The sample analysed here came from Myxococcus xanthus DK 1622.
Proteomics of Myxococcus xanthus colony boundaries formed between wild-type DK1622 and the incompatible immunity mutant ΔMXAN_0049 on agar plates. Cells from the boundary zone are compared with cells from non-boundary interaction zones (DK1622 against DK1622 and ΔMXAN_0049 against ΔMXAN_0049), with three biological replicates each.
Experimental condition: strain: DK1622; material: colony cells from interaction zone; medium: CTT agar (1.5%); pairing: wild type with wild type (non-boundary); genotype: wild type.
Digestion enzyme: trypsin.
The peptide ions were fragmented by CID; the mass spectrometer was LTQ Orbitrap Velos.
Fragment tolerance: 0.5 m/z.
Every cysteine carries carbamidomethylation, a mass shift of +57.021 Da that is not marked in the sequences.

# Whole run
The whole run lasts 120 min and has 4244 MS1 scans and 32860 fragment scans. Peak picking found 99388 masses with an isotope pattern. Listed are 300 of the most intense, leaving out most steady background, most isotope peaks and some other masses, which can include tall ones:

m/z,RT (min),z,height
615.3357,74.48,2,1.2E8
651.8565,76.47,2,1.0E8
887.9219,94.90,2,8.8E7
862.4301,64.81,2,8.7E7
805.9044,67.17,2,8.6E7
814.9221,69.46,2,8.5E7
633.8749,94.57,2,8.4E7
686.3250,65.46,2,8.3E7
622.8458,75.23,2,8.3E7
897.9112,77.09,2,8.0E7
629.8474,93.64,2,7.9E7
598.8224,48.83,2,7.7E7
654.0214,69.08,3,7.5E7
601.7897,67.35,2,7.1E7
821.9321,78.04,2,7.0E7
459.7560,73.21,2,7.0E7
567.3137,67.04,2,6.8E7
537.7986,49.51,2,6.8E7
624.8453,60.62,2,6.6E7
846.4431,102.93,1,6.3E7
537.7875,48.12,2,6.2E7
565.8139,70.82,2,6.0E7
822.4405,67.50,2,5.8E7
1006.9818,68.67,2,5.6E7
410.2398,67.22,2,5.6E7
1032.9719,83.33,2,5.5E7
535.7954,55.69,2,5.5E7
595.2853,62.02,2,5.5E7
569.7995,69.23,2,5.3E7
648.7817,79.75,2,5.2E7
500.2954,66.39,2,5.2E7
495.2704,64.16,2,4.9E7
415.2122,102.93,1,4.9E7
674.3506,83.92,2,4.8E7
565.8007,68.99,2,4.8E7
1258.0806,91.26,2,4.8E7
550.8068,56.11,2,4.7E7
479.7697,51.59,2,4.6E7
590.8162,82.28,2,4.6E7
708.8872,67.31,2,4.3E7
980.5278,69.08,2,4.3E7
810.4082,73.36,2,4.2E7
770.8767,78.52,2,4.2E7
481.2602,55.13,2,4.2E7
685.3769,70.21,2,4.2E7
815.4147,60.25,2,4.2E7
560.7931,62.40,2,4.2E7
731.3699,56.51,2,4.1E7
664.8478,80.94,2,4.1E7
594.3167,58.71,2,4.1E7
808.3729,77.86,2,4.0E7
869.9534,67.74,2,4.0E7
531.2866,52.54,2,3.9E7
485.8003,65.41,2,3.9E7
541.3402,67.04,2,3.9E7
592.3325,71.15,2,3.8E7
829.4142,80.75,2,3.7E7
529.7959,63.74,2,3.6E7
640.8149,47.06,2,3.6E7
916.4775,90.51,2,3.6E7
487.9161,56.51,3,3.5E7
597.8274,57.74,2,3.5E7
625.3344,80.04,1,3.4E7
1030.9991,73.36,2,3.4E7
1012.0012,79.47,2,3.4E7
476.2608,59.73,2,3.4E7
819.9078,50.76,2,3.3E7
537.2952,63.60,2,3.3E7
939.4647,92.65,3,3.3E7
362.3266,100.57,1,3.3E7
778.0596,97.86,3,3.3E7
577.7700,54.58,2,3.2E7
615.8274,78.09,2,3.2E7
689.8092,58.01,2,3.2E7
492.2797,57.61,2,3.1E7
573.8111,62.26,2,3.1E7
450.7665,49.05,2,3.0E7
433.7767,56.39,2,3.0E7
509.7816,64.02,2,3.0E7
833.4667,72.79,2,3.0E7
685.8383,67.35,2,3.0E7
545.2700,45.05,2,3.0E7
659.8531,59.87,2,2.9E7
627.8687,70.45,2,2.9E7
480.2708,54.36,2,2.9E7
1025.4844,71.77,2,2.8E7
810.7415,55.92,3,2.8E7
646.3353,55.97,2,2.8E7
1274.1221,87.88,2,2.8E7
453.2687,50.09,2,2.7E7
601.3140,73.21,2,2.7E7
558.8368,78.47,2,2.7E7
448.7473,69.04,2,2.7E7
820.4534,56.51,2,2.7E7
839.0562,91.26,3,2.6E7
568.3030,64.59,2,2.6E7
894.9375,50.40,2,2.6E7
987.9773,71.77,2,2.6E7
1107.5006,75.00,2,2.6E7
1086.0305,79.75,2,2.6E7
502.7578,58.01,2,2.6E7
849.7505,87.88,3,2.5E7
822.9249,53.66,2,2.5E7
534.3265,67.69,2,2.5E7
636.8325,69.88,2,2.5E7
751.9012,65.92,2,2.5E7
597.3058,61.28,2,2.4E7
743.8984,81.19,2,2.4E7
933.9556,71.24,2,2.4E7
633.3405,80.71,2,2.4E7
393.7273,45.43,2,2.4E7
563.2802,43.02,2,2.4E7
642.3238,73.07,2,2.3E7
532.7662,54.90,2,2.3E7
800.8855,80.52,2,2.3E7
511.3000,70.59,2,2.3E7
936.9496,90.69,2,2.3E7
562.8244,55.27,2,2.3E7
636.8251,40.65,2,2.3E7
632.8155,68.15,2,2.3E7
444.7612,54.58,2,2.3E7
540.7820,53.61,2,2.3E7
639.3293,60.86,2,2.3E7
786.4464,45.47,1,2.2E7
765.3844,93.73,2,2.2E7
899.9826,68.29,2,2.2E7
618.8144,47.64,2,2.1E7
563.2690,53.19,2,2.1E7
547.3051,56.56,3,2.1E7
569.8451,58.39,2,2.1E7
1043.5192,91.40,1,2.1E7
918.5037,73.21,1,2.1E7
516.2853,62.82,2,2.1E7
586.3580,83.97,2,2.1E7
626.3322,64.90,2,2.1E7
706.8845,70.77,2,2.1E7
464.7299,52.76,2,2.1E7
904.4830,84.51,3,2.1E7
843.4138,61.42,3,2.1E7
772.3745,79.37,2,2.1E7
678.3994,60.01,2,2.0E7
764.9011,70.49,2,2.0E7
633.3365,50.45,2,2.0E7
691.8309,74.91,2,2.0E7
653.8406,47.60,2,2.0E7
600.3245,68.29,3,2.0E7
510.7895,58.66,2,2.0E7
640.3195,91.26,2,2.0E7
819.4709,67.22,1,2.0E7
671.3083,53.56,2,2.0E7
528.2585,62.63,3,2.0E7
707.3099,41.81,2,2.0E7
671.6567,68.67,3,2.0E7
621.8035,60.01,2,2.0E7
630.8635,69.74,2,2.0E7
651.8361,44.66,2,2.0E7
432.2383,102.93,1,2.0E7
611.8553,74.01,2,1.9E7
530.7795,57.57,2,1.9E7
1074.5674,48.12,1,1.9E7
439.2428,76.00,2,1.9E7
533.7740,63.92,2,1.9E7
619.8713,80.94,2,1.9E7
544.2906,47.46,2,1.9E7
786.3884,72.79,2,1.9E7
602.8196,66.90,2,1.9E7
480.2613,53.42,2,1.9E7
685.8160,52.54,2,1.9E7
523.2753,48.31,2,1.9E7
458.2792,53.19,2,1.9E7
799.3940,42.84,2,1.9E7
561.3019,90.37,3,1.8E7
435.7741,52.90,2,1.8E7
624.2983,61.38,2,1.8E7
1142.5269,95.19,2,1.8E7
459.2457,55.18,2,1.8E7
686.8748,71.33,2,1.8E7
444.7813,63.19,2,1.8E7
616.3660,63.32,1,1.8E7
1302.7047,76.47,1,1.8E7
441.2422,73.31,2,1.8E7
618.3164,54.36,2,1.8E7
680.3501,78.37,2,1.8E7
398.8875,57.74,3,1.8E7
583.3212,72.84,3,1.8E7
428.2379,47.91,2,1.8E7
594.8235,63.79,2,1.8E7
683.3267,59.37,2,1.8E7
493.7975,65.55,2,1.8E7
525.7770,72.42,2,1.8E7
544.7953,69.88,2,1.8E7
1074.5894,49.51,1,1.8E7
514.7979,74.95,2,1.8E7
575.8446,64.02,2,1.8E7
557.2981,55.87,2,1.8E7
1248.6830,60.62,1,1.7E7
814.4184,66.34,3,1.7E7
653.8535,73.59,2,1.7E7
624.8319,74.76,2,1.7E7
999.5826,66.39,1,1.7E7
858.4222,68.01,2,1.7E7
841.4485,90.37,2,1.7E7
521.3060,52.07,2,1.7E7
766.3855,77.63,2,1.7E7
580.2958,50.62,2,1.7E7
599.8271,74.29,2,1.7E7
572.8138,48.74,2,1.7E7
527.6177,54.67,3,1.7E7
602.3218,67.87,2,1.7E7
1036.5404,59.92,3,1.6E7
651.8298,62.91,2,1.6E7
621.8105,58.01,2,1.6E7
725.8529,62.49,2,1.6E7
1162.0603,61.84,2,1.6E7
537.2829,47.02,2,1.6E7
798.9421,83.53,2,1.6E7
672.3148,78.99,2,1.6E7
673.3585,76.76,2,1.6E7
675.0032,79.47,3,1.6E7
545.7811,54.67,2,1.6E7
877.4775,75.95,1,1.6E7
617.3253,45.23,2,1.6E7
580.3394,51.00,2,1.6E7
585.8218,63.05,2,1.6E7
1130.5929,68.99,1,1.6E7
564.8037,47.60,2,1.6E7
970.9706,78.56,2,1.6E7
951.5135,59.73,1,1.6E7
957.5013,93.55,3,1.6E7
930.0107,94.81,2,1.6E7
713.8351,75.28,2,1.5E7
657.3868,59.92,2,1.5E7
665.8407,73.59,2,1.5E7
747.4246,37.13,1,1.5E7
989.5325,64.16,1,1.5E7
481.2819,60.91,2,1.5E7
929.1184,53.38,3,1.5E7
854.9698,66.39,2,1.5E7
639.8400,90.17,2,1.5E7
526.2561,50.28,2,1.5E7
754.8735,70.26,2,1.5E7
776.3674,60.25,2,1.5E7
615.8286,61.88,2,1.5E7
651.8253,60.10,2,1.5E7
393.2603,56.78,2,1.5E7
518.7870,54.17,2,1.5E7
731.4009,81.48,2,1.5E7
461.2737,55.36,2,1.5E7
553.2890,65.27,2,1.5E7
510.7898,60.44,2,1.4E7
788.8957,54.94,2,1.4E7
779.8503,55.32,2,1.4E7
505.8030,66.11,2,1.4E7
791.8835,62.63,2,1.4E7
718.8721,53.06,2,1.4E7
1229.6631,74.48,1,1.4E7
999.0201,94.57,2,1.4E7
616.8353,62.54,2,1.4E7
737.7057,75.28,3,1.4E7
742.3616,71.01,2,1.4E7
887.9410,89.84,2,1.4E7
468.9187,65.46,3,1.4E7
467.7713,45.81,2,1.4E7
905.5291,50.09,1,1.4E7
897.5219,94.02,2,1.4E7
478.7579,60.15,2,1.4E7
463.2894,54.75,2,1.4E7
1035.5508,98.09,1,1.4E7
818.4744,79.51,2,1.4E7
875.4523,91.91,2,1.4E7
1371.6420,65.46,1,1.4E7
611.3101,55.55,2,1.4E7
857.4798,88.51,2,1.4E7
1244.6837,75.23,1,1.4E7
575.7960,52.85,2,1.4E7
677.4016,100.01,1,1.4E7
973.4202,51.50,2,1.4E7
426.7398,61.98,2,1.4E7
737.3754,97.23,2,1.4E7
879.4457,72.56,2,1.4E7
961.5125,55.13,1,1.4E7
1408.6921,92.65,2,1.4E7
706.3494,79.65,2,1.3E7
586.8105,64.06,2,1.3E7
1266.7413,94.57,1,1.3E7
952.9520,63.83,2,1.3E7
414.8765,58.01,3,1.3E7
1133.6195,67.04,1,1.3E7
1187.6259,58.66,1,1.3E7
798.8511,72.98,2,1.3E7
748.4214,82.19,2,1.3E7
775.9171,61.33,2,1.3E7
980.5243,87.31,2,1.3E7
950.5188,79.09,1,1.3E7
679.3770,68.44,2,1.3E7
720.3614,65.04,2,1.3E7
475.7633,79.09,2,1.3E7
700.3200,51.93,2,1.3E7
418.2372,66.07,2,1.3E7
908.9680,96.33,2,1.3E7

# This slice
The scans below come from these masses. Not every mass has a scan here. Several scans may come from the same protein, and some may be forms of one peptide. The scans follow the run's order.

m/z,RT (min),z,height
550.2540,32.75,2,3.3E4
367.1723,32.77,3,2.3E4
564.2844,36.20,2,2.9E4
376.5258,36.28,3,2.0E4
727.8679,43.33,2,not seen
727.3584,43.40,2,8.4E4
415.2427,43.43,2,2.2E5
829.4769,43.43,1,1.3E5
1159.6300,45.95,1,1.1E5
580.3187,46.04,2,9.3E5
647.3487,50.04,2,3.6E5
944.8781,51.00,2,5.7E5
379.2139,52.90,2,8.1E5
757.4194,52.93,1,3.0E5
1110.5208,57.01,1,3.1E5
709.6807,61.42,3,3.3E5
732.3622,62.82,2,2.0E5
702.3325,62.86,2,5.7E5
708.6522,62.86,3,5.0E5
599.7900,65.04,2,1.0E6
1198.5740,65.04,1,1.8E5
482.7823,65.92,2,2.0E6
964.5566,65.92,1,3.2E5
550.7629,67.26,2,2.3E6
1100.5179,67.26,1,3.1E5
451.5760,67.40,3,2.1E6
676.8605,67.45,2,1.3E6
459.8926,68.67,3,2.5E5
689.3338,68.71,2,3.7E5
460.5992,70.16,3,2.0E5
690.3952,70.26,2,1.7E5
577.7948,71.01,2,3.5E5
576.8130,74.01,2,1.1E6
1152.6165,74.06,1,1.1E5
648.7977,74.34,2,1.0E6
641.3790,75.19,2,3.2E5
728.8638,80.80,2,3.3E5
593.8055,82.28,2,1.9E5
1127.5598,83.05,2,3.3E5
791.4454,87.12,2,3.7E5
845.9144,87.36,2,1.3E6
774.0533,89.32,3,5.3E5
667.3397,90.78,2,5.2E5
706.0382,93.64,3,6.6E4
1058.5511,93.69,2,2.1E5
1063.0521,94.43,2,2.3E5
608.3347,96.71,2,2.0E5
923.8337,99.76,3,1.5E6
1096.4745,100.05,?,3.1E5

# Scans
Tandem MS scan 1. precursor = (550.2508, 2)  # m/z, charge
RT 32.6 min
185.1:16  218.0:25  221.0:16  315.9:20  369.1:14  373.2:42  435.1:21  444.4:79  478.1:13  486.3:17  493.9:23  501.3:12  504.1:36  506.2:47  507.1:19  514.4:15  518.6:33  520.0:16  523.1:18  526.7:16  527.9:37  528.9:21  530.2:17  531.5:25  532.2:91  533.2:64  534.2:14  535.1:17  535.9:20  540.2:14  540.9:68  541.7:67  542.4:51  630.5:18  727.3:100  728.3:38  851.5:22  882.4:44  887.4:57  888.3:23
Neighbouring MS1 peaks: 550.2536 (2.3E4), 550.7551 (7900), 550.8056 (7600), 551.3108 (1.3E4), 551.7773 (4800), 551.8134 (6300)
Peptide call: IVCPHCDAK
How sure: 98%
Peak identities:
- y2, 218.0
- y5(2+), 315.9
- y6, 727.3
- y7, 887.4
- y7(2+), 444.4
- y8(2+), 493.9
- b3, 373.2
- b7, 882.4
- a2, 185.1
- y6 M+1, 728.3
- y7 M+1, 888.3

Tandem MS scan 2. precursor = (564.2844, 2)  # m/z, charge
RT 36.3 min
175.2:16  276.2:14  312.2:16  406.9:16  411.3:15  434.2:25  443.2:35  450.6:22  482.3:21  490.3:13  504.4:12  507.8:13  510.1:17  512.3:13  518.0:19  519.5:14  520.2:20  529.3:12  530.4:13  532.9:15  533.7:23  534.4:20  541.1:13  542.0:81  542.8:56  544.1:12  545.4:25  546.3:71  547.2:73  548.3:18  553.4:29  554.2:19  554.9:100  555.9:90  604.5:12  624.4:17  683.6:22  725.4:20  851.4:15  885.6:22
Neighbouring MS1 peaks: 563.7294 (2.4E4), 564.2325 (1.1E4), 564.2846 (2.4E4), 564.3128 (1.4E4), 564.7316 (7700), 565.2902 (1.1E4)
Peptide call: LECTAAAVHR
How sure: 99%
Peak identities:
- y1, 175.2
- y2, 312.2
- y3, 411.3
- y4, 482.3
- y5, 553.4
- y6, 624.4
- y7, 725.4
- y8, 885.6
- y8(2+), 443.2
- y9(2+), 507.8
- precursor-H2O(2+), 554.9

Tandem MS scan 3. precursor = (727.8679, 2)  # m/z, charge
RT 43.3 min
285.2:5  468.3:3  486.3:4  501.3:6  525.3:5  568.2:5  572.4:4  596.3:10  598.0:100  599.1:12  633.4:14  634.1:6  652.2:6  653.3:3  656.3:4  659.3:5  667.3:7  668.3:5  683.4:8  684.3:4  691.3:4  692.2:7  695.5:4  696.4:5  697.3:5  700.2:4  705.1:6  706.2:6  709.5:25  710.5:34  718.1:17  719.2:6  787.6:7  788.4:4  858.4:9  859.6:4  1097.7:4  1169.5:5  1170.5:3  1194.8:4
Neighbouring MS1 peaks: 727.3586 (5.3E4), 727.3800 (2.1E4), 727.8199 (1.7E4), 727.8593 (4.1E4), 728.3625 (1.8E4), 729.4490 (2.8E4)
Peptide call: GMAPPAAAGASAPEGAK picked at isotope +1
How sure: 99%
Peak identities:
- y5, 501.3
- y6, 572.4
- y7, 659.3
- y10, 858.4
- y13, 1097.7
- y14(2+), 598.0
- y15(2+), 633.4
- b6, 525.3
- b7, 596.3
- b8, 667.3
- a7, 568.2
- a9, 696.4
- precursor-H2O(2+), 718.1
- y10 M+1, 859.6

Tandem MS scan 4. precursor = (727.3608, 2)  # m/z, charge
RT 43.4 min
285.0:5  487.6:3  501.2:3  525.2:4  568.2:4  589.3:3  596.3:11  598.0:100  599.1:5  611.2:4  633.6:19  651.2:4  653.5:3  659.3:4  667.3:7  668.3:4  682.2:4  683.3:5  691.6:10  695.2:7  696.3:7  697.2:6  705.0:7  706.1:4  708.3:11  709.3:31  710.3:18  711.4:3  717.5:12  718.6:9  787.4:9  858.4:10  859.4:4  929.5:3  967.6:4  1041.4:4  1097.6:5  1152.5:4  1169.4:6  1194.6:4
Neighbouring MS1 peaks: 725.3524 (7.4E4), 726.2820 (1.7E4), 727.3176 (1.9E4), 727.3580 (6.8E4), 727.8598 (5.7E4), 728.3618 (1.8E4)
Peptide call: GMAPPAAAGASAPEGAK
How sure: 99%
Peak identities:
- y5, 501.2
- y7, 659.3
- y9, 787.4
- y10, 858.4
- y11, 929.5
- y13, 1097.6
- y14, 1194.6
- y14(2+), 598.0
- y15(2+), 633.6
- b6, 525.2
- b7, 596.3
- b8, 667.3
- b8 M+1, 668.3
- y10 M+1, 859.4

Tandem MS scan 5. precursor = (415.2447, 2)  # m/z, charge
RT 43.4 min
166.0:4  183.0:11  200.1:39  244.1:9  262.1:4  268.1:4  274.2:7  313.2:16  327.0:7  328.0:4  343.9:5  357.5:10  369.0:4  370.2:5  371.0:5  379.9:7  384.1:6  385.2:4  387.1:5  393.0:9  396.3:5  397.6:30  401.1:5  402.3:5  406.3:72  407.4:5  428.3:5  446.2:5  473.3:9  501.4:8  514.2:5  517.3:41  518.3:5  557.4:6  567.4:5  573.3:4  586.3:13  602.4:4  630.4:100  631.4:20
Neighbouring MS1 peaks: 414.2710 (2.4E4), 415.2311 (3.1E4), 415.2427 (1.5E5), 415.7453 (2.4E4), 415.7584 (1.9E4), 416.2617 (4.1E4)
Peptide call: AQIAALDK
How sure: 85%
Alternatives: another sequence or form (15%)
Peak identities:
- y2, 262.1
- y4, 446.2
- y5, 517.3
- y6, 630.4
- b2, 200.1
- b3, 313.2
- b4, 384.1
- y2-H2O, 244.1
- y4-H2O, 428.3
- b2-NH3, 183.0
- precursor-H2O(2+), 406.3
- y5 M+1, 518.3
- y6 M+1, 631.4

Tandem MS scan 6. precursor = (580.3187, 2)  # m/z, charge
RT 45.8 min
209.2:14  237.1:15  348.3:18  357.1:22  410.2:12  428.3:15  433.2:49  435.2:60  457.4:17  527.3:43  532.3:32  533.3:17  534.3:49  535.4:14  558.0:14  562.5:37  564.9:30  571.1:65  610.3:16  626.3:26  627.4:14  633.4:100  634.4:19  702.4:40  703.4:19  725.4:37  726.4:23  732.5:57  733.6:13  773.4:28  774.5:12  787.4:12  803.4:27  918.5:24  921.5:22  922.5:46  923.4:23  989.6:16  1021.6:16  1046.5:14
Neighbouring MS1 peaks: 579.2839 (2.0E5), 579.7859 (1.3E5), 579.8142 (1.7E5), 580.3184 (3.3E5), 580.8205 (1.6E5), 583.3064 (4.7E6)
Peptide call: LGADAVVVSSNK
How sure: 99%
Peak identities:
- y3, 348.3
- y4, 435.2
- y5, 534.3
- y6, 633.4
- y7, 732.5
- y8, 803.4
- y9, 918.5
- y10, 989.6
- y11, 1046.5
- b4, 357.1
- b5, 428.3
- b6, 527.3
- b7, 626.3
- b8, 725.4
- b5-H2O, 410.2
- precursor-H2O(2+), 571.1
- y5 M+1, 535.4
- b7 M+1, 627.4
- y6 M+1, 634.4
- y7 M+1, 733.6

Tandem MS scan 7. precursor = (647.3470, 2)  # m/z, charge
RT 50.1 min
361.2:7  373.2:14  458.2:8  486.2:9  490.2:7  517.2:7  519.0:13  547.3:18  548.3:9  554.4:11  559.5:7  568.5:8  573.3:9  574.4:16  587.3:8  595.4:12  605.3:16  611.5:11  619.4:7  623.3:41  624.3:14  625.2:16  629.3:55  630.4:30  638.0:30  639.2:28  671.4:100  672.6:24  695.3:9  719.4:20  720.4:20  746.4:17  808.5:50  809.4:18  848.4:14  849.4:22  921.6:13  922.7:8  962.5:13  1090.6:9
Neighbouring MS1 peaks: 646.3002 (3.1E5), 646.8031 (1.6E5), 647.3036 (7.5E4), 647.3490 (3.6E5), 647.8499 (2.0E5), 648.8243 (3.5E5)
Peptide call: TGVDIHPGATIGR
How sure: 99%
Peak identities:
- y5, 517.2
- y6, 574.4
- y7, 671.4
- y8, 808.5
- y9, 921.6
- y10(2+), 519.0
- y11(2+), 568.5
- b4, 373.2
- b5, 486.2
- b6, 623.3
- b9, 848.4
- y11-H2O(2+), 559.5
- b6-H2O, 605.3
- a5, 458.2
- precursor-H2O(2+), 638.0
- b6 M+1, 624.3
- y7 M+1, 672.6
- y8 M+1, 809.4
- y9 M+1, 922.7

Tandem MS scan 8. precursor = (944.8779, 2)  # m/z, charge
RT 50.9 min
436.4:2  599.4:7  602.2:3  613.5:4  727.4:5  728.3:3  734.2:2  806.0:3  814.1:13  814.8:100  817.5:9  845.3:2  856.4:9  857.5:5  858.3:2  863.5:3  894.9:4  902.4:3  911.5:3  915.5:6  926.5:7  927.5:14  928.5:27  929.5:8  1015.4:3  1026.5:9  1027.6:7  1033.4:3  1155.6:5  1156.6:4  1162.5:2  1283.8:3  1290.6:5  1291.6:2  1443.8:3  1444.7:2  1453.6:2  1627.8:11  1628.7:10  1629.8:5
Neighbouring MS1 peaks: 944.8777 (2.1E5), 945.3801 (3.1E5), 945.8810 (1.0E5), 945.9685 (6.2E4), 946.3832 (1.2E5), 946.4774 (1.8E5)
Peptide call: TCPSCQEGLEQYCEK
How sure: 99%
Peak identities:
- y3, 436.4
- y4, 599.4
- y5, 727.4
- y6, 856.4
- y8, 1026.5
- y9, 1155.6
- y10, 1283.8
- y13, 1627.8
- y13(2+), 814.8
- b7, 863.5
- b9, 1033.4
- b10, 1162.5
- b11, 1290.6
- b12, 1453.6
- b7-H2O, 845.3
- b8-H2O, 902.4
- b9-H2O, 1015.4
- y5 M+1, 728.3
- y6 M+1, 857.5
- y8 M+1, 1027.6
- y9 M+1, 1156.6
- b11 M+1, 1291.6
- y13 M+1, 1628.7

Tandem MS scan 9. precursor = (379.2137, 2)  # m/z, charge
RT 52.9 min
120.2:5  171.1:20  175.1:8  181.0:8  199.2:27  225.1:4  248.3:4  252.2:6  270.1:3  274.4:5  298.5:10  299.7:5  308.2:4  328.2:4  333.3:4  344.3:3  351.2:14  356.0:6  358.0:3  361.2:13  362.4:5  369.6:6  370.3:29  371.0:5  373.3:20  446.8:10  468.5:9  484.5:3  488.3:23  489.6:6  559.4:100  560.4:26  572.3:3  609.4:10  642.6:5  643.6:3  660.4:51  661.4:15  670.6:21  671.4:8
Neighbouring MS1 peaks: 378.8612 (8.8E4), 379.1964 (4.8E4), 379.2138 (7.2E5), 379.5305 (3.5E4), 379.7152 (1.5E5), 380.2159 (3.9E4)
Peptide call: PTADVVR
How sure: 99%
Peak identities:
- y1, 175.1
- y3, 373.3
- y4, 488.3
- y5, 559.4
- y6, 660.4
- b2, 199.2
- b3, 270.1
- b2-H2O, 181.0
- b3-H2O, 252.2
- a2, 171.1
- precursor-H2O(2+), 370.3
- y5 M+1, 560.4
- y6 M+1, 661.4

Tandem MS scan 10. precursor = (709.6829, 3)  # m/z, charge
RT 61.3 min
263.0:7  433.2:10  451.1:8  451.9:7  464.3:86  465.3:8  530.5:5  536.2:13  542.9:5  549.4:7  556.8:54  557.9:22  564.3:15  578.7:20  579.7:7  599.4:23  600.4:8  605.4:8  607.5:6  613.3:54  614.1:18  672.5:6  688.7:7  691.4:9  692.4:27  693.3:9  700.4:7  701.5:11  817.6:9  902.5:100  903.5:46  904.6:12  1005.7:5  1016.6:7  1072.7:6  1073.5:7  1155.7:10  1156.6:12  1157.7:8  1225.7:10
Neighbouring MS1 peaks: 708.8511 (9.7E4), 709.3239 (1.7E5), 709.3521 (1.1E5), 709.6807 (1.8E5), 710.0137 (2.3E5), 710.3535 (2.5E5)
Peptide call: DRPSDEMSHGIPVTYVPAR
How sure: 90%
Peak identities:
- y8, 902.5
- y8(2+), 451.9
- y10, 1072.7
- y12(3+), 433.2
- b6, 700.4
- b10(2+), 556.8
- b11, 1225.7
- b11(2+), 613.3
- y5 or y11(2+), 605.4
- y8 M+1, 903.5

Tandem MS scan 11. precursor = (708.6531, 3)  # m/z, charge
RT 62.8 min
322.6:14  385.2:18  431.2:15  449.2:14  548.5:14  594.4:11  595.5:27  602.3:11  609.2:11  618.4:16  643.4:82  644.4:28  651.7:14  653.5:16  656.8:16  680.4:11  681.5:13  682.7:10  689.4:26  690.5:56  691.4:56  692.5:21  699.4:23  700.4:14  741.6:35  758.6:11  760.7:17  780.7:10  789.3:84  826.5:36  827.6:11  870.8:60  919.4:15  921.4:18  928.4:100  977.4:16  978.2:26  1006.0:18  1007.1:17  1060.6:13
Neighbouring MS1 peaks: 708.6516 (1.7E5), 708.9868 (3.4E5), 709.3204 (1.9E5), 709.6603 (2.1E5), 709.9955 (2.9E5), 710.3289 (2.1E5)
Peptide call: LGVDYGLTHSCYDPDAQGR
How sure: 99%
Peak identities:
- y4, 431.2
- y6, 643.4
- y8, 921.4
- y11(2+), 653.5
- y13(2+), 760.7
- y14(2+), 789.3
- y15(2+), 870.8
- y17(2+), 977.4
- y18(2+), 1006.0
- b4, 385.2
- b5, 548.5
- b11(2+), 602.3
- b13(2+), 741.6
- y6 M+1, 644.4

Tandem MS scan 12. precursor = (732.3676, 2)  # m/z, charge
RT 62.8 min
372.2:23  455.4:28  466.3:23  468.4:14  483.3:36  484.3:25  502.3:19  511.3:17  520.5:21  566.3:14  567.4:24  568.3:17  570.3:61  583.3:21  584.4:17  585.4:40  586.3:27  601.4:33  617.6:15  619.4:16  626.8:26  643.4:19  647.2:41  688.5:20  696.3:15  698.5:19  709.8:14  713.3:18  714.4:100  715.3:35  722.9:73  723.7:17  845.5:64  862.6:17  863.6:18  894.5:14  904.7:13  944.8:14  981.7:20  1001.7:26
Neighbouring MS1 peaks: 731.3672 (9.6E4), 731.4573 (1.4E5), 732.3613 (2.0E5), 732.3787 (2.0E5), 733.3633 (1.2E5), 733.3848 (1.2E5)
Peptide call: EFNEVFQPTPGAK
How sure: 80%
Alternatives: another sequence or form (20%)
Peak identities:
- y4, 372.2
- y6, 570.3
- y7, 698.5
- y8, 845.5
- y9, 944.8
- b5, 619.4
- b7, 894.5
- b4-H2O, 502.3
- b5-H2O, 601.4
- precursor-H2O(2+), 722.9

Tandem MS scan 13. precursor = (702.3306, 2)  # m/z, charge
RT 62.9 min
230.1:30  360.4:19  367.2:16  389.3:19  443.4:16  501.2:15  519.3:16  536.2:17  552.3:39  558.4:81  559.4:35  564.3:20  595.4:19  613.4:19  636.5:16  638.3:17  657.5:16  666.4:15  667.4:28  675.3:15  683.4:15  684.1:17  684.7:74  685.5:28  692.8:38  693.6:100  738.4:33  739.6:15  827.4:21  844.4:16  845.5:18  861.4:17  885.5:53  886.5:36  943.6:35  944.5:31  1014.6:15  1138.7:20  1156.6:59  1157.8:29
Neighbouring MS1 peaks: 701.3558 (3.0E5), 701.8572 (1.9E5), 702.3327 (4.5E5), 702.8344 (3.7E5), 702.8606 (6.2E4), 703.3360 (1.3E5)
Peptide call: EFLEFADGKHPN
How sure: 99%
Peak identities:
- y2, 230.1
- y3, 367.2
- y5, 552.3
- y6, 667.4
- y7, 738.4
- y8, 885.5
- y8(2+), 443.4
- y9, 1014.6
- y10(2+), 564.3
- b4, 519.3
- b5, 666.4
- b11(2+), 636.5
- b4-H2O, 501.2
- b10-H2O, 1156.6
- a5 or y11(2+), 638.3
- precursor-H2O(2+), 693.6
- y8 M+1, 886.5
- b10-H2O M+1, 1157.8

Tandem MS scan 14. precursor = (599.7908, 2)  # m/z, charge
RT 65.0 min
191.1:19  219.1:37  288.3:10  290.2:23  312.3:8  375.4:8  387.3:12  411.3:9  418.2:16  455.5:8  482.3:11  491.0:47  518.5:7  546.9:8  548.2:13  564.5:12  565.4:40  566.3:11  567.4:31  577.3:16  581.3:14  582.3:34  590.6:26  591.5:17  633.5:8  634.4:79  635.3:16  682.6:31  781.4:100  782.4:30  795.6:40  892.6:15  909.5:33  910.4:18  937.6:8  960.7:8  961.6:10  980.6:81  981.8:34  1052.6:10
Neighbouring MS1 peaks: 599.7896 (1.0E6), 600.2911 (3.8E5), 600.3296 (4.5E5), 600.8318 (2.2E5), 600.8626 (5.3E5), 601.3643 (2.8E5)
Peptide call: AFAQFGSDLDK
How sure: 99%
Peak identities:
- y3, 375.4
- y5, 577.3
- y6, 634.4
- y7, 781.4
- y8, 909.5
- y8(2+), 455.5
- y9, 980.6
- y9(2+), 491.0
- y10(2+), 564.5
- b2, 219.1
- b3, 290.2
- b4, 418.2
- b5, 565.4
- b9, 937.6
- b10, 1052.6
- y8-NH3, 892.6
- b5-NH3, 548.2
- a2, 191.1
- b5 M+1, 566.3
- y6 M+1, 635.3
- y7 M+1, 782.4
- y8 M+1, 910.4

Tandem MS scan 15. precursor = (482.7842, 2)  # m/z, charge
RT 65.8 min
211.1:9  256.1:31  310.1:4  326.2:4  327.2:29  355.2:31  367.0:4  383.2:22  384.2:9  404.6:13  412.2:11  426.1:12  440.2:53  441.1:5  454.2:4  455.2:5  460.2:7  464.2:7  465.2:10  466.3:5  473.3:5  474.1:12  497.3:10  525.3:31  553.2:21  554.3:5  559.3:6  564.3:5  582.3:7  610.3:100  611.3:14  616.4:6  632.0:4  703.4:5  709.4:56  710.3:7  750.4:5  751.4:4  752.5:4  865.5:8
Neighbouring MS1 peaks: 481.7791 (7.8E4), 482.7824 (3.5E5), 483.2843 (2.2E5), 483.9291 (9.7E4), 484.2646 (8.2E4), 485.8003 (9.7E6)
Peptide call: VGVVGLGGLGH
How sure: 99%
Peak identities:
- y3, 326.2
- y4, 383.2
- y5, 440.2
- y6, 553.2
- y7, 610.3
- y8, 709.4
- y9(2+), 404.6
- y10, 865.5
- b3, 256.1
- b4, 355.2
- b5, 412.2
- b6, 525.3
- b7, 582.3
- b7-H2O, 564.3
- a4, 327.2
- a6, 497.3
- precursor-H2O(2+), 474.1
- y5 M+1, 441.1
- y6 M+1, 554.3
- y7 M+1, 611.3
- y8 M+1, 710.3

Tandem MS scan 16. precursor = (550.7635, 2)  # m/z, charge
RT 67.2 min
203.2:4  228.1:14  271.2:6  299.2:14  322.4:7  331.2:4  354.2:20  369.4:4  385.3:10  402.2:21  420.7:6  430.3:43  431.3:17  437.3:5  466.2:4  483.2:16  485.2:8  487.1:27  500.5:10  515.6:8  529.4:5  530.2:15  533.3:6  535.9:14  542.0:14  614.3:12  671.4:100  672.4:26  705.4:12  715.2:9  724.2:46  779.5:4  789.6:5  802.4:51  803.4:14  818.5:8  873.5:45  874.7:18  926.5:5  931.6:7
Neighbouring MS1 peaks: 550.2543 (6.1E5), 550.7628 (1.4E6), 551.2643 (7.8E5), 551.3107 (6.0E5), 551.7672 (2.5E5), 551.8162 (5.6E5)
Peptide call: AGVAMGEYFR
How sure: 99%
Peak identities:
- y2, 322.4
- y3, 485.2
- y4, 614.3
- y5, 671.4
- y6, 802.4
- y7, 873.5
- y7(2+), 437.3
- y8(2+), 487.1
- b3, 228.1
- b4, 299.2
- b5, 430.3
- b8, 779.5
- b9, 926.5
- a4, 271.2
- precursor-H2O(2+), 542.0
- b5 M+1, 431.3
- y5 M+1, 672.4
- y6 M+1, 803.4

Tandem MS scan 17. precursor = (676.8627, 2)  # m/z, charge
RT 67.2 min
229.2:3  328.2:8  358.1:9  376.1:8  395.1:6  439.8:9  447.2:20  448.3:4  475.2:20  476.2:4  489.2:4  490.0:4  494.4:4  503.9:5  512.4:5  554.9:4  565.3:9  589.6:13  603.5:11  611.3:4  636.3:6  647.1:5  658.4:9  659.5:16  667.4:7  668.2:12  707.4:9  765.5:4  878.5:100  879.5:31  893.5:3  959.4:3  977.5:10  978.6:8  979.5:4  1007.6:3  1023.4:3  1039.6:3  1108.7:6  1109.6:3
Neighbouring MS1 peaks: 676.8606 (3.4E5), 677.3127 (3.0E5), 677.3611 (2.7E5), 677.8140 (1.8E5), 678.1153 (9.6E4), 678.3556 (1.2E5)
Peptide call: FPMVPGHEIIGR
How sure: 99%
Peak identities:
- y8, 878.5
- y8(2+), 439.8
- y9, 977.5
- y9(2+), 489.2
- y10, 1108.7
- y10(2+), 554.9
- y11(2+), 603.5
- b3, 376.1
- b4, 475.2
- y3-NH3, 328.2
- y6-NH3, 707.4
- b3-H2O, 358.1
- b6-H2O, 611.3
- a4, 447.2
- precursor-H2O(2+), 668.2
- b4 M+1, 476.2
- y8 M+1, 879.5
- y10 M+1, 1109.6

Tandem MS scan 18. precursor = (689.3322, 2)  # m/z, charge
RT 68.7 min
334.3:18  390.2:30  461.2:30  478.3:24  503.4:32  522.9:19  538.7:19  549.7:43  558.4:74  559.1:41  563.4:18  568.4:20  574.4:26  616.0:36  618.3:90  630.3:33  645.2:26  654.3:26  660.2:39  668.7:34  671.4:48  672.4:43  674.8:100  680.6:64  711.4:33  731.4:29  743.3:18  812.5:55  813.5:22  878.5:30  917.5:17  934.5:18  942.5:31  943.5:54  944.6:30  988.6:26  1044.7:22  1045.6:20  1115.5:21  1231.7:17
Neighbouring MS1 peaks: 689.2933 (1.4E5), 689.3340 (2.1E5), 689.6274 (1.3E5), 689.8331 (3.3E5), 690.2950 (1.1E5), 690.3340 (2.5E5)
Peptide call: FDATMTHIAGWK
How sure: 99%
Peak identities:
- y3, 390.2
- y4, 461.2
- y5, 574.4
- y6, 711.4
- y7, 812.5
- y8, 943.5
- y9, 1044.7
- y9(2+), 522.9
- y10, 1115.5
- y10(2+), 558.4
- y11(2+), 616.0
- b8, 917.5
- b9, 988.6
- b11, 1231.7
- precursor-H2O(2+), 680.6
- y7 M+1, 813.5
- y8 M+1, 944.6

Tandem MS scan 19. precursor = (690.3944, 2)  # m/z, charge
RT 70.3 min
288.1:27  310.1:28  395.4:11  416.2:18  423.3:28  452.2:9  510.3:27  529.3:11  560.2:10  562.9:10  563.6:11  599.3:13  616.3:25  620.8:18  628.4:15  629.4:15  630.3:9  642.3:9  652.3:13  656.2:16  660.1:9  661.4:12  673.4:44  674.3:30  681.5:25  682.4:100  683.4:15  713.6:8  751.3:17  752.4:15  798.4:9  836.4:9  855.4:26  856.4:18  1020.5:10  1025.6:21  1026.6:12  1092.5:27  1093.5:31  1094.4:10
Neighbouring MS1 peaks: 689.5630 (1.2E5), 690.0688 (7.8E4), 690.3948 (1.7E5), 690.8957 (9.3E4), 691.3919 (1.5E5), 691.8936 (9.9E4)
Relative to scan 15, the neutral mass is about 415.22 Da heavier. Moved by the same mass: scan 15's y4 to 798.4 (y8 here), y5 to 855.4 (y9 here), y7 to 1025.6 (y11 here).
Peptide call: VGVVGLGGLGHMGVK
How sure: 90%
Peak identities:
- y6, 628.4
- y8, 798.4
- y9, 855.4
- y11, 1025.6
- y12(2+), 562.9
- y4-H2O, 416.2
- precursor-H2O(2+), 681.5
- y9 M+1, 856.4
- y11 M+1, 1026.6

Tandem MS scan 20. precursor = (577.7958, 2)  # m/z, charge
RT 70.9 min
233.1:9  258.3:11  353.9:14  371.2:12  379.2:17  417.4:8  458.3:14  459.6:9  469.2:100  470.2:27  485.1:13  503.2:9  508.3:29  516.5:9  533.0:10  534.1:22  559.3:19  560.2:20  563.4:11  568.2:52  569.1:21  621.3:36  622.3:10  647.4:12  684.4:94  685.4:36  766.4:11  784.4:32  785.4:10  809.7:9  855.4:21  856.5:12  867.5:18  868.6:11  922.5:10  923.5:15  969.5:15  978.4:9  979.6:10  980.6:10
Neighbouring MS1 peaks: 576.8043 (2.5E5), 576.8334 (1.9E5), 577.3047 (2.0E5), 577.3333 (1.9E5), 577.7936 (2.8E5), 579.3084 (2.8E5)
Peptide call: LGEAYIEGFR
How sure: 99%
Peak identities:
- y3, 379.2
- y4, 508.3
- y5, 621.3
- y6, 784.4
- y7, 855.4
- b4, 371.2
- b5, 534.1
- b6, 647.4
- y6-H2O, 766.4
- y5 M+1, 622.3
- y6 M+1, 785.4
- y7 M+1, 856.5

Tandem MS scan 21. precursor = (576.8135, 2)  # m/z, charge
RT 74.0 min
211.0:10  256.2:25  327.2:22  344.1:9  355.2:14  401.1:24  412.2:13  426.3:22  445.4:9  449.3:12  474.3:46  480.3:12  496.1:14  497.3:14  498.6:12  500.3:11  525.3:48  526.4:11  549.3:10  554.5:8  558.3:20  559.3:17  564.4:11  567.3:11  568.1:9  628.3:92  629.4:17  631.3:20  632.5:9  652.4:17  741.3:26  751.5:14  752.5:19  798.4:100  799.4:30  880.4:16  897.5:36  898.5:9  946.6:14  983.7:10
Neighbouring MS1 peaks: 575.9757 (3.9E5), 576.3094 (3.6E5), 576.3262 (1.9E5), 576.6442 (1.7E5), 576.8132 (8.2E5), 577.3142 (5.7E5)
Relative to scan 15, this peptide measures about 188.06 Da heavier. The peaks in common include scan 15's b3, b4, b5 and b6. Moved by the same mass: that scan's y5 to 628.3 (y7 here), y6 to 741.3 (y8 here), y7 to 798.4 (y9 here), y8 to 897.5 (y10 here).
Peptide call: VGVVGLGGLGHMG
How sure: 99%
Peak identities:
- y3, 344.1
- y4, 401.1
- y7, 628.3
- y8, 741.3
- y9, 798.4
- y10, 897.5
- y10(2+), 449.3
- b3, 256.2
- b4, 355.2
- b5, 412.2
- b6, 525.3
- b9, 752.5
- b11, 946.6
- b7-H2O, 564.4
- a4 or y3-NH3, 327.2
- a6 or y5-NH3, 497.3
- b6 M+1, 526.4
- y7 M+1, 629.4
- y9 M+1, 799.4
- y10 M+1, 898.5

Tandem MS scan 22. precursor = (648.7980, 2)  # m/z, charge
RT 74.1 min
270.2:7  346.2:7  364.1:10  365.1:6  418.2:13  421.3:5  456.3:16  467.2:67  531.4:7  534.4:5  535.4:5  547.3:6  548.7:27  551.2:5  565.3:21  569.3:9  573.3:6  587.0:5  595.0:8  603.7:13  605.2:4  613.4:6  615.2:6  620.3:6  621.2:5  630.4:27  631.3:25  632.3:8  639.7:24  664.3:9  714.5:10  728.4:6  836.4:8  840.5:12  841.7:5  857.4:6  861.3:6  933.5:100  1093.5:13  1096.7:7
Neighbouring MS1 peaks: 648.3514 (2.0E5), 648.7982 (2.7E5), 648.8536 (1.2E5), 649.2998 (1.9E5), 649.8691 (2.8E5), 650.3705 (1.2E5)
Peptide call: EAYPGDVFYVH
How sure: 99%
Peak identities:
- y3, 418.2
- y4, 565.3
- y5, 664.3
- y7, 836.4
- y8, 933.5
- y8(2+), 467.2
- y9(2+), 548.7
- b3, 364.1
- y4-H2O, 547.3
- b3-H2O, 346.2
- b6-H2O, 615.2
- b8-H2O, 861.3
- a6, 605.2
- precursor-H2O(2+), 639.7

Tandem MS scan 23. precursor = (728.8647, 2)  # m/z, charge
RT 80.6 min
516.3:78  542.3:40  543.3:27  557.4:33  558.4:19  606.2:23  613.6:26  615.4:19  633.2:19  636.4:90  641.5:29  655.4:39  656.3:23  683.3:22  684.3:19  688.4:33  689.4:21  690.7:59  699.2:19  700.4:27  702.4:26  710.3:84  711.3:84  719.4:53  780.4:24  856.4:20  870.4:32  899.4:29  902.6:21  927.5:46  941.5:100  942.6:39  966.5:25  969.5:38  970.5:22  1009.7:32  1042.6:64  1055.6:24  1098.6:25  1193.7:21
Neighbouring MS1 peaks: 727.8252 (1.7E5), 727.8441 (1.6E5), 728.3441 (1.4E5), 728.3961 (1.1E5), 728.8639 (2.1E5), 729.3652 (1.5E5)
Peptide call: SQWKPQWPTGLE
How sure: 90%
Peak identities:
- y5, 516.3
- y6, 702.4
- y8, 927.5
- y9, 1055.6
- b7, 941.5
- b11(2+), 655.4
- b7 M+1, 942.6

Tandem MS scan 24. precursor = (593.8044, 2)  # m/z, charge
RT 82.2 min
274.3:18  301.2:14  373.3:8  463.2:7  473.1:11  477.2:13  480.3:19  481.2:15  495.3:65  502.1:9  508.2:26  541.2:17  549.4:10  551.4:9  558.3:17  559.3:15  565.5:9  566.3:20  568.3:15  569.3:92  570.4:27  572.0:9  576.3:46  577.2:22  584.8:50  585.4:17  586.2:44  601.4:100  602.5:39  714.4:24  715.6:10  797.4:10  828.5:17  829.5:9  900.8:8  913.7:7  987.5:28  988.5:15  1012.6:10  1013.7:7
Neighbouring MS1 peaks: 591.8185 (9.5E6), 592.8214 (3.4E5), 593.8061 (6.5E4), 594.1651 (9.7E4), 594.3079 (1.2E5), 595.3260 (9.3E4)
Peptide call: GDWNLPMVVR
How sure: 99%
Peak identities:
- y2, 274.3
- y3, 373.3
- y5, 601.4
- y5(2+), 301.2
- y6, 714.4
- y7, 828.5
- y9(2+), 565.5
- b4, 473.1
- b5, 586.2
- b9, 1012.6
- b5-H2O, 568.3
- b5-NH3, 569.3
- b7-NH3, 797.4
- a5, 558.3
- precursor-H2O(2+), 584.8
- b5-NH3 M+1, 570.4
- y5 M+1, 602.5
- y6 M+1, 715.6
- y7 M+1, 829.5
- b9 M+1, 1013.7

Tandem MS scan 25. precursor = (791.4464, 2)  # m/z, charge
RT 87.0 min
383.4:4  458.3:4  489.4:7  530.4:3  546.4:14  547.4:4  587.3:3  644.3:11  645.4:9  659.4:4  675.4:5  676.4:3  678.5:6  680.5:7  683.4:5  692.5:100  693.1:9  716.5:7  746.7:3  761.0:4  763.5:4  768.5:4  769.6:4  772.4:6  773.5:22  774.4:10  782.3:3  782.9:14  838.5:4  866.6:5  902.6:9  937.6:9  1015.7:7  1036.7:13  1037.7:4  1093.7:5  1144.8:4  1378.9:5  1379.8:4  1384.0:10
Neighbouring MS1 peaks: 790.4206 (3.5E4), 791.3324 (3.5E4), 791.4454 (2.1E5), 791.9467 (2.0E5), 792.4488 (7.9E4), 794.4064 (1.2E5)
Peptide call: VVPAAELDAAVGTLAGK
How sure: 99%
Peak identities:
- y5, 489.4
- y6, 546.4
- y7, 645.4
- y8, 716.5
- y10, 902.6
- y11, 1015.7
- y12, 1144.8
- y14(2+), 644.3
- y15, 1384.0
- y15(2+), 692.5
- b7, 680.5
- b9, 866.6
- b10, 937.6
- b11, 1036.7
- b12, 1093.7
- b15, 1378.9
- y9-H2O, 769.6
- y15-H2O(2+), 683.4
- a9, 838.5
- y6 M+1, 547.4
- b11 M+1, 1037.7
- b15 M+1, 1379.8

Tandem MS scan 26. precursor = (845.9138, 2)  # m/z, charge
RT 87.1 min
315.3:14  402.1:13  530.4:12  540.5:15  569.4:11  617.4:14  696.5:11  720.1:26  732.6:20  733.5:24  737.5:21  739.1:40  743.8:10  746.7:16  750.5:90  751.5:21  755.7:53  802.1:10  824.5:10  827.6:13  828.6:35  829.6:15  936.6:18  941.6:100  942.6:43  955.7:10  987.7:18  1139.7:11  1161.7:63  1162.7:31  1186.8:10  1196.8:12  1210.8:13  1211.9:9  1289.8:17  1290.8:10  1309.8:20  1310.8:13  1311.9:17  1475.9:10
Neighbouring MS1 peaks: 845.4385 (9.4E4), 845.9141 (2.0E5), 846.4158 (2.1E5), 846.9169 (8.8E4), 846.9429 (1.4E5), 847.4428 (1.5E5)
Relative to scan 23, this peptide measures about 234.10 Da heavier. Shared peaks include scan 23's b7. Shifted by that mass: that scan's y5 to 750.5 (y7 here), y6 to 936.6 (y8 here), y8 to 1161.7 (y10 here), y9 to 1289.8 (y11 here).
Peptide call: SQWKPQWPTGLEAY
How sure: 99%
Peak identities:
- y7, 750.5
- y8, 936.6
- y10, 1161.7
- y11, 1289.8
- y12, 1475.9
- b4, 530.4
- b7, 941.6
- b9, 1139.7
- b10, 1196.8
- b11, 1309.8
- b12(2+), 720.1
- y7-H2O, 732.6
- b6-H2O, 737.5
- b13(2+) or b6, 755.7
- y7 M+1, 751.5
- b7 M+1, 942.6
- y10 M+1, 1162.7
- y11 M+1, 1290.8
- b11 M+1, 1310.8

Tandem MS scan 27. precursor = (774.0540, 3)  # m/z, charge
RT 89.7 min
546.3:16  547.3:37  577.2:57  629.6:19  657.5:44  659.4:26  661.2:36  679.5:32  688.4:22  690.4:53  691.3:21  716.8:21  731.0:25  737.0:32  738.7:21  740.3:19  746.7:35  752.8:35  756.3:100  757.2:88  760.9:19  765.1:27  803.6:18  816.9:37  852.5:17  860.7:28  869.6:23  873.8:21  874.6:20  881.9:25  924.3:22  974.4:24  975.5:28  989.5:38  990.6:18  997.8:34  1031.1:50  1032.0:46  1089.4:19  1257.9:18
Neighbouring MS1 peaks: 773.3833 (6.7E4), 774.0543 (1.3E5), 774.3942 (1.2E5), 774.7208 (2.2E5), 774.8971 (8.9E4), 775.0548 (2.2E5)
Peptide call: GTTDWKDVAGSDVIIITAGM[Oxidation]PR picked at isotope +1
How sure: 40%
Alternatives: IQTWDWTGVDLSKESQGLEK (5%); INWNEASVSSGVAGSGDSKAARR picked at isotope +1 (5%); another sequence or form (50%)
More than one sequence is compatible with the scan.
Peak identities under the best match:
- y5, 547.3
- b9, 974.4

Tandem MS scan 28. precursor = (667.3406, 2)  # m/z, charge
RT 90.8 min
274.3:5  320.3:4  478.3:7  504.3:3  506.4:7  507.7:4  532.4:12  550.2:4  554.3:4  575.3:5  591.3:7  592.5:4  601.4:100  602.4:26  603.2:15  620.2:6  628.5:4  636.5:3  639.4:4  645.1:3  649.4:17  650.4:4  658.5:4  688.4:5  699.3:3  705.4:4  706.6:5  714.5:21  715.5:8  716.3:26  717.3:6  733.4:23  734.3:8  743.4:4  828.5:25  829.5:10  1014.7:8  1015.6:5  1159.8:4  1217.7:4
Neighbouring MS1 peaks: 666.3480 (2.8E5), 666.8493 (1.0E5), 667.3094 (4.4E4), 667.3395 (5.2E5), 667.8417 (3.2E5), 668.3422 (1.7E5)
Against scan 24, the neutral mass is about 147.07 Da heavier. Recurring here: that scan's y2, y5, y6 and y7. Moved by the same mass: that scan's b4 to 620.2 (b5 here), b5 to 733.4 (b6 here), b9 to 1159.8 (b10 here).
Peptide call: FGDWNLPMVVR
How sure: 99%
Peak identities:
- y2, 274.3
- y4, 504.3
- y5, 601.4
- y6, 714.5
- y7, 828.5
- y8, 1014.7
- b3, 320.3
- b4, 506.4
- b5, 620.2
- b6, 733.4
- b10, 1159.8
- b6-NH3, 716.3
- a4, 478.3
- a6, 705.4
- precursor-H2O(2+), 658.5
- y5 M+1, 602.4
- y6 M+1, 715.5
- b6-NH3 M+1, 717.3
- b6 M+1, 734.3
- y7 M+1, 829.5
- y8 M+1, 1015.6

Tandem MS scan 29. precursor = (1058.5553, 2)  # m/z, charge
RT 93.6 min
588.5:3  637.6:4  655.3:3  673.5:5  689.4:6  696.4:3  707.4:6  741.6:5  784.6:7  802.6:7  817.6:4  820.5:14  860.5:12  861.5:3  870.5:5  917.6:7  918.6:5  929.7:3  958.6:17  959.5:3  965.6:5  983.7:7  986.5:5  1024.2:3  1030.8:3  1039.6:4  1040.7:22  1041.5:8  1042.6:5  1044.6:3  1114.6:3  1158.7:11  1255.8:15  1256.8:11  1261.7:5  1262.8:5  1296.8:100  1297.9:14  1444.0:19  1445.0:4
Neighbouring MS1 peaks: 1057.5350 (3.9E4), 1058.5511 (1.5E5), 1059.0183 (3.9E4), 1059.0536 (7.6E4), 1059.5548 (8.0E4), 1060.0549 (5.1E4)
Peptide call: ITSEELFPQLPLEQGTWK
How sure: 90%
Peak identities:
- y7, 861.5
- y8, 958.6
- y11, 1296.8
- y12, 1444.0
- b6, 673.5
- b7, 820.5
- b8, 917.6
- b10, 1158.7
- b11, 1255.8
- b7-H2O, 802.6
- y8 M+1, 959.5
- b11 M+1, 1256.8
- y11 M+1, 1297.9
- y12 M+1, 1445.0

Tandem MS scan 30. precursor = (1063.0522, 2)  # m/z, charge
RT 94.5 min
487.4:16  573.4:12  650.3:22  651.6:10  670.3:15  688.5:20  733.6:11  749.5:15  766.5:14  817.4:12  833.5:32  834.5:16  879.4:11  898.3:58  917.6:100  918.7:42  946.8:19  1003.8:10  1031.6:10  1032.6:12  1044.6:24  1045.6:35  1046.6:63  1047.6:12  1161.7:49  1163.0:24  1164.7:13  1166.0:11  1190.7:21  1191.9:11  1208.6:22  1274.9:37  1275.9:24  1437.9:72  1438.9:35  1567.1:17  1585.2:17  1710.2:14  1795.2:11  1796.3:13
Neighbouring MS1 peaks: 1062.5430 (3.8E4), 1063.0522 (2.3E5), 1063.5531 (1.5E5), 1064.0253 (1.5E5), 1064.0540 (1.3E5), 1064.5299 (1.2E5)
Peptide call: AGTTPLFYLDEPGLYALQR
How sure: 99%
Peak identities:
- y4, 487.4
- y5, 650.3
- y8, 917.6
- y9, 1046.6
- y10, 1161.7
- y11, 1274.9
- y12, 1437.9
- y15, 1795.2
- y15(2+), 898.3
- b7, 688.5
- b11, 1208.6
- b16, 1710.2
- b7-H2O, 670.3
- b8-H2O, 833.5
- b9-H2O, 946.8
- b11-H2O, 1190.7
- b8-H2O M+1, 834.5
- y8 M+1, 918.7
- y9 M+1, 1047.6
- b11-H2O M+1, 1191.9
- y11 M+1, 1275.9
- y12 M+1, 1438.9
- y15 M+1, 1796.3

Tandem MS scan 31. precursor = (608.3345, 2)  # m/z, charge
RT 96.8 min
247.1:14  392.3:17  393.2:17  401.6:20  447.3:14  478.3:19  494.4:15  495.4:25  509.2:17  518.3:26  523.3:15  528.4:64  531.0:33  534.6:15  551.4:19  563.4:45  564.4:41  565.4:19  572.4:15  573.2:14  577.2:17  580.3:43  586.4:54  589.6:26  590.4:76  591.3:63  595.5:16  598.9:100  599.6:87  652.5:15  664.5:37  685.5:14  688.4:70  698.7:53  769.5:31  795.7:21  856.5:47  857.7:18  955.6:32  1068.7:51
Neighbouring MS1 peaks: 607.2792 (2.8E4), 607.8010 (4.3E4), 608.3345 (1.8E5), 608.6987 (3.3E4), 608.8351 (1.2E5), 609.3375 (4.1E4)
Peptide call: FLPGIGLADALE
How sure: 50%
Alternatives: another sequence or form (50%)
Peak identities:
- y4, 447.3
- y5, 518.3
- y7, 688.4
- y10, 955.6
- y11, 1068.7
- b5, 528.4
- b8, 769.5
- precursor-H2O(2+), 598.9

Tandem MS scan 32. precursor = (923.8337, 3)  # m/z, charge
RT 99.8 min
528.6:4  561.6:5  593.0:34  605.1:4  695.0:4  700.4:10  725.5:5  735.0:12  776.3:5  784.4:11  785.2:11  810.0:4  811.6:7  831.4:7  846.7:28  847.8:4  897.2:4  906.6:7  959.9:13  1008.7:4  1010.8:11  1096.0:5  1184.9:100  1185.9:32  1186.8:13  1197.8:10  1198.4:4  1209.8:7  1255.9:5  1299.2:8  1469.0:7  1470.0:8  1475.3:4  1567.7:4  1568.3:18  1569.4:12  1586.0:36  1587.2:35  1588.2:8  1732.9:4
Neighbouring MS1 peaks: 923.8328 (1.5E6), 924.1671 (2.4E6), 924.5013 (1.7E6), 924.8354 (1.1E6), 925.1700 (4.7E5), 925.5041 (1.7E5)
Peptide call: FLPGIGLADALEMASVPQLGDITTAIR
How sure: 60%
Alternatives: another sequence or form (40%)
Peak identities:
- y5, 561.6
- y8, 846.7
- y9, 959.9
- y11, 1184.9
- y11(2+), 593.0
- b5, 528.6
- b12, 1197.8
- b14(2+), 700.4
- b16, 1586.0
- b15-H2O, 1469.0
- b15-H2O(2+), 735.0
- b16-H2O(2+), 784.4
- b18-H2O(2+), 897.2
- y8 M+1, 847.8
- y11 M+1, 1185.9
- b15-H2O M+1, 1470.0
- b16 M+1, 1587.2

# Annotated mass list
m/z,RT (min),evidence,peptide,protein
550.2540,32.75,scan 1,IVCPHCDAK,Uncharacterized protein (Q1D6L2)
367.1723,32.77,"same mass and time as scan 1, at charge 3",IVCPHCDAK,Uncharacterized protein (Q1D6L2)
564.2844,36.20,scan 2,LECTAAAVHR,Serine O-acetyltransferase (Q1DBZ9)
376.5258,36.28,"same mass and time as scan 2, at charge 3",LECTAAAVHR,Serine O-acetyltransferase (Q1DBZ9)
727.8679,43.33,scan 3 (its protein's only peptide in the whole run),GMAPPAAAGASAPEGAK picked at isotope +1,Peptidyl-prolyl cis-trans isomerase (A0A7Y4IM66) (rests on one peptide)
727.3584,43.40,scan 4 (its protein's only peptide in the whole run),GMAPPAAAGASAPEGAK,Peptidyl-prolyl cis-trans isomerase (A0A7Y4IM66) (rests on one peptide)
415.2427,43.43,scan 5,AQIAALDK,Uncharacterized protein (Q1D6L2)
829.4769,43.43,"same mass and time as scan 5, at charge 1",AQIAALDK,Uncharacterized protein (Q1D6L2)
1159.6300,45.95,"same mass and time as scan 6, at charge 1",LGADAVVVSSNK,"Oxidoreductase, zinc-binding dehydrogenase family (Q1CVY7)"
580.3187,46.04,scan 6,LGADAVVVSSNK,"Oxidoreductase, zinc-binding dehydrogenase family (Q1CVY7)"
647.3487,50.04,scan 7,TGVDIHPGATIGR,Serine O-acetyltransferase (Q1DBZ9)
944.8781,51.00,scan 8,TCPSCQEGLEQYCEK,"Oxidoreductase, zinc-binding dehydrogenase family (Q1CVY7)"
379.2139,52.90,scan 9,PTADVVR,atpA
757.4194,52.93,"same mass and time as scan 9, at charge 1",PTADVVR,atpA
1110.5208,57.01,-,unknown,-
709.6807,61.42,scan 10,DRPSDEMSHGIPVTYVPAR,queC
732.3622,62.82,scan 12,EFNEVFQPTPGAK (uncertain),"atpA, if the peptide is right"
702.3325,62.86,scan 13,EFLEFADGKHPN,atpA
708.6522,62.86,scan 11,LGVDYGLTHSCYDPDAQGR,queC
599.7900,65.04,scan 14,AFAQFGSDLDK,atpA
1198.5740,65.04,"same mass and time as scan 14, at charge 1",AFAQFGSDLDK,atpA
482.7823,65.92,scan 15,VGVVGLGGLGH,"Oxidoreductase, zinc-binding dehydrogenase family (Q1CVY7)"
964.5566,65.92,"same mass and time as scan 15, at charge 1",VGVVGLGGLGH,"Oxidoreductase, zinc-binding dehydrogenase family (Q1CVY7)"
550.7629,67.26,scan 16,AGVAMGEYFR,atpA
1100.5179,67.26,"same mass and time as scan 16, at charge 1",AGVAMGEYFR,atpA
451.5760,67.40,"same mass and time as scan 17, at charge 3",FPMVPGHEIIGR,"Oxidoreductase, zinc-binding dehydrogenase family (Q1CVY7)"
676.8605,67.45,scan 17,FPMVPGHEIIGR,"Oxidoreductase, zinc-binding dehydrogenase family (Q1CVY7)"
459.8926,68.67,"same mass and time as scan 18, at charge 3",FDATMTHIAGWK,"2-oxoisovalerate dehydrogenase complex, E1 component, beta subunit (Q1D3P0)"
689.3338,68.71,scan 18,FDATMTHIAGWK,"2-oxoisovalerate dehydrogenase complex, E1 component, beta subunit (Q1D3P0)"
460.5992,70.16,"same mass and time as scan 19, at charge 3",VGVVGLGGLGHMGVK,"Oxidoreductase, zinc-binding dehydrogenase family (Q1CVY7)"
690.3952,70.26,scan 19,VGVVGLGGLGHMGVK,"Oxidoreductase, zinc-binding dehydrogenase family (Q1CVY7)"
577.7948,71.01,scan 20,LGEAYIEGFR,TIGR02265 family protein (Q1DCC1)
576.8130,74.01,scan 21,VGVVGLGGLGHMG,"Oxidoreductase, zinc-binding dehydrogenase family (Q1CVY7)"
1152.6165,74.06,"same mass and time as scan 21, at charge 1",VGVVGLGGLGHMG,"Oxidoreductase, zinc-binding dehydrogenase family (Q1CVY7)"
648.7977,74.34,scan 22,EAYPGDVFYVH,atpA
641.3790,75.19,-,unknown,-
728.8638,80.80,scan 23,SQWKPQWPTGLE,"2-oxoisovalerate dehydrogenase complex, E1 component, beta subunit (Q1D3P0)"
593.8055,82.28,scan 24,GDWNLPMVVR,"2-oxoisovalerate dehydrogenase complex, E1 component, beta subunit (Q1D3P0)"
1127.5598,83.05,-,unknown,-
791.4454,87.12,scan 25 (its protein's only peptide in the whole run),VVPAAELDAAVGTLAGK,Enoyl-CoA hydratase/isomerase family protein (Q1D8U4) (rests on one peptide)
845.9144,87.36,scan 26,SQWKPQWPTGLEAY,"2-oxoisovalerate dehydrogenase complex, E1 component, beta subunit (Q1D3P0)"
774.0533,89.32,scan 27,GTTDWKDVAGSDVIIITAGM[Oxidation]PR picked at isotope +1 (only a guess),-
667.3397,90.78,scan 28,FGDWNLPMVVR,"2-oxoisovalerate dehydrogenase complex, E1 component, beta subunit (Q1D3P0)"
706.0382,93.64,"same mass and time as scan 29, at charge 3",ITSEELFPQLPLEQGTWK,TIGR02265 family protein (Q1DCC1)
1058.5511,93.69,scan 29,ITSEELFPQLPLEQGTWK,TIGR02265 family protein (Q1DCC1)
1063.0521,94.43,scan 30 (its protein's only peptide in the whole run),AGTTPLFYLDEPGLYALQR,Cobalamin-independent methionine synthase MetE C-terminal/archaeal domain-containing protein (Q1DAW5) (rests on one peptide)
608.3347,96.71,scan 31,FLPGIGLADALE (only a guess),"2-oxoisovalerate dehydrogenase complex, E1 component, beta subunit (Q1D3P0), if the peptide is right"
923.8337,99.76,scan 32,FLPGIGLADALEMASVPQLGDITTAIR (uncertain),"2-oxoisovalerate dehydrogenase complex, E1 component, beta subunit (Q1D3P0), if the peptide is right"
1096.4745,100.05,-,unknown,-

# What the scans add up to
- Scans 1 and 5: 2 peptides of Uncharacterized protein (MXAN_3517, Q1D6L2). These scans cover residues 36-44 and 62-69 of its 127 residues.
- Scans 2 and 7: 2 peptides of Serine O-acetyltransferase (MXAN_1572, Q1DBZ9). These scans cover residues 48-57 and 158-170 of its 281 residues.
- Scans 6, 8, 15, 17, 19 and 21: 6 peptides of Oxidoreductase, zinc-binding dehydrogenase family (MXAN_7323, Q1CVY7). These scans cover residues 57-68, 96-110, 179-193 and 218-229 of its 349 residues.
- Scans 9, 13, 14, 16 and 22: 5 peptides of ATP synthase subunit alpha (atpA, Q1CWT2). These scans cover residues 241-250, 284-294, 394-404, 456-462 and 466-477 of its 515 residues. Scan 12 may belong here too.
- Scans 10 and 11: 2 peptides of 7-cyano-7-deazaguanine synthase (queC, Q1CYI2). These scans cover residues 83-101 and 182-200 of its 230 residues.
- Scans 18, 23, 24, 26 and 28: 5 peptides of 2-oxoisovalerate dehydrogenase complex, E1 component, beta subunit (MXAN_4565, Q1D3P0). These scans cover residues 98-108, 125-136 and 199-212 of its 352 residues. Scans 31 and 32 may belong here too.
- Scans 20 and 29: 2 peptides of TIGR02265 family protein (MXAN_1445, Q1DCC1). These scans cover residues 58-85 of its 207 residues.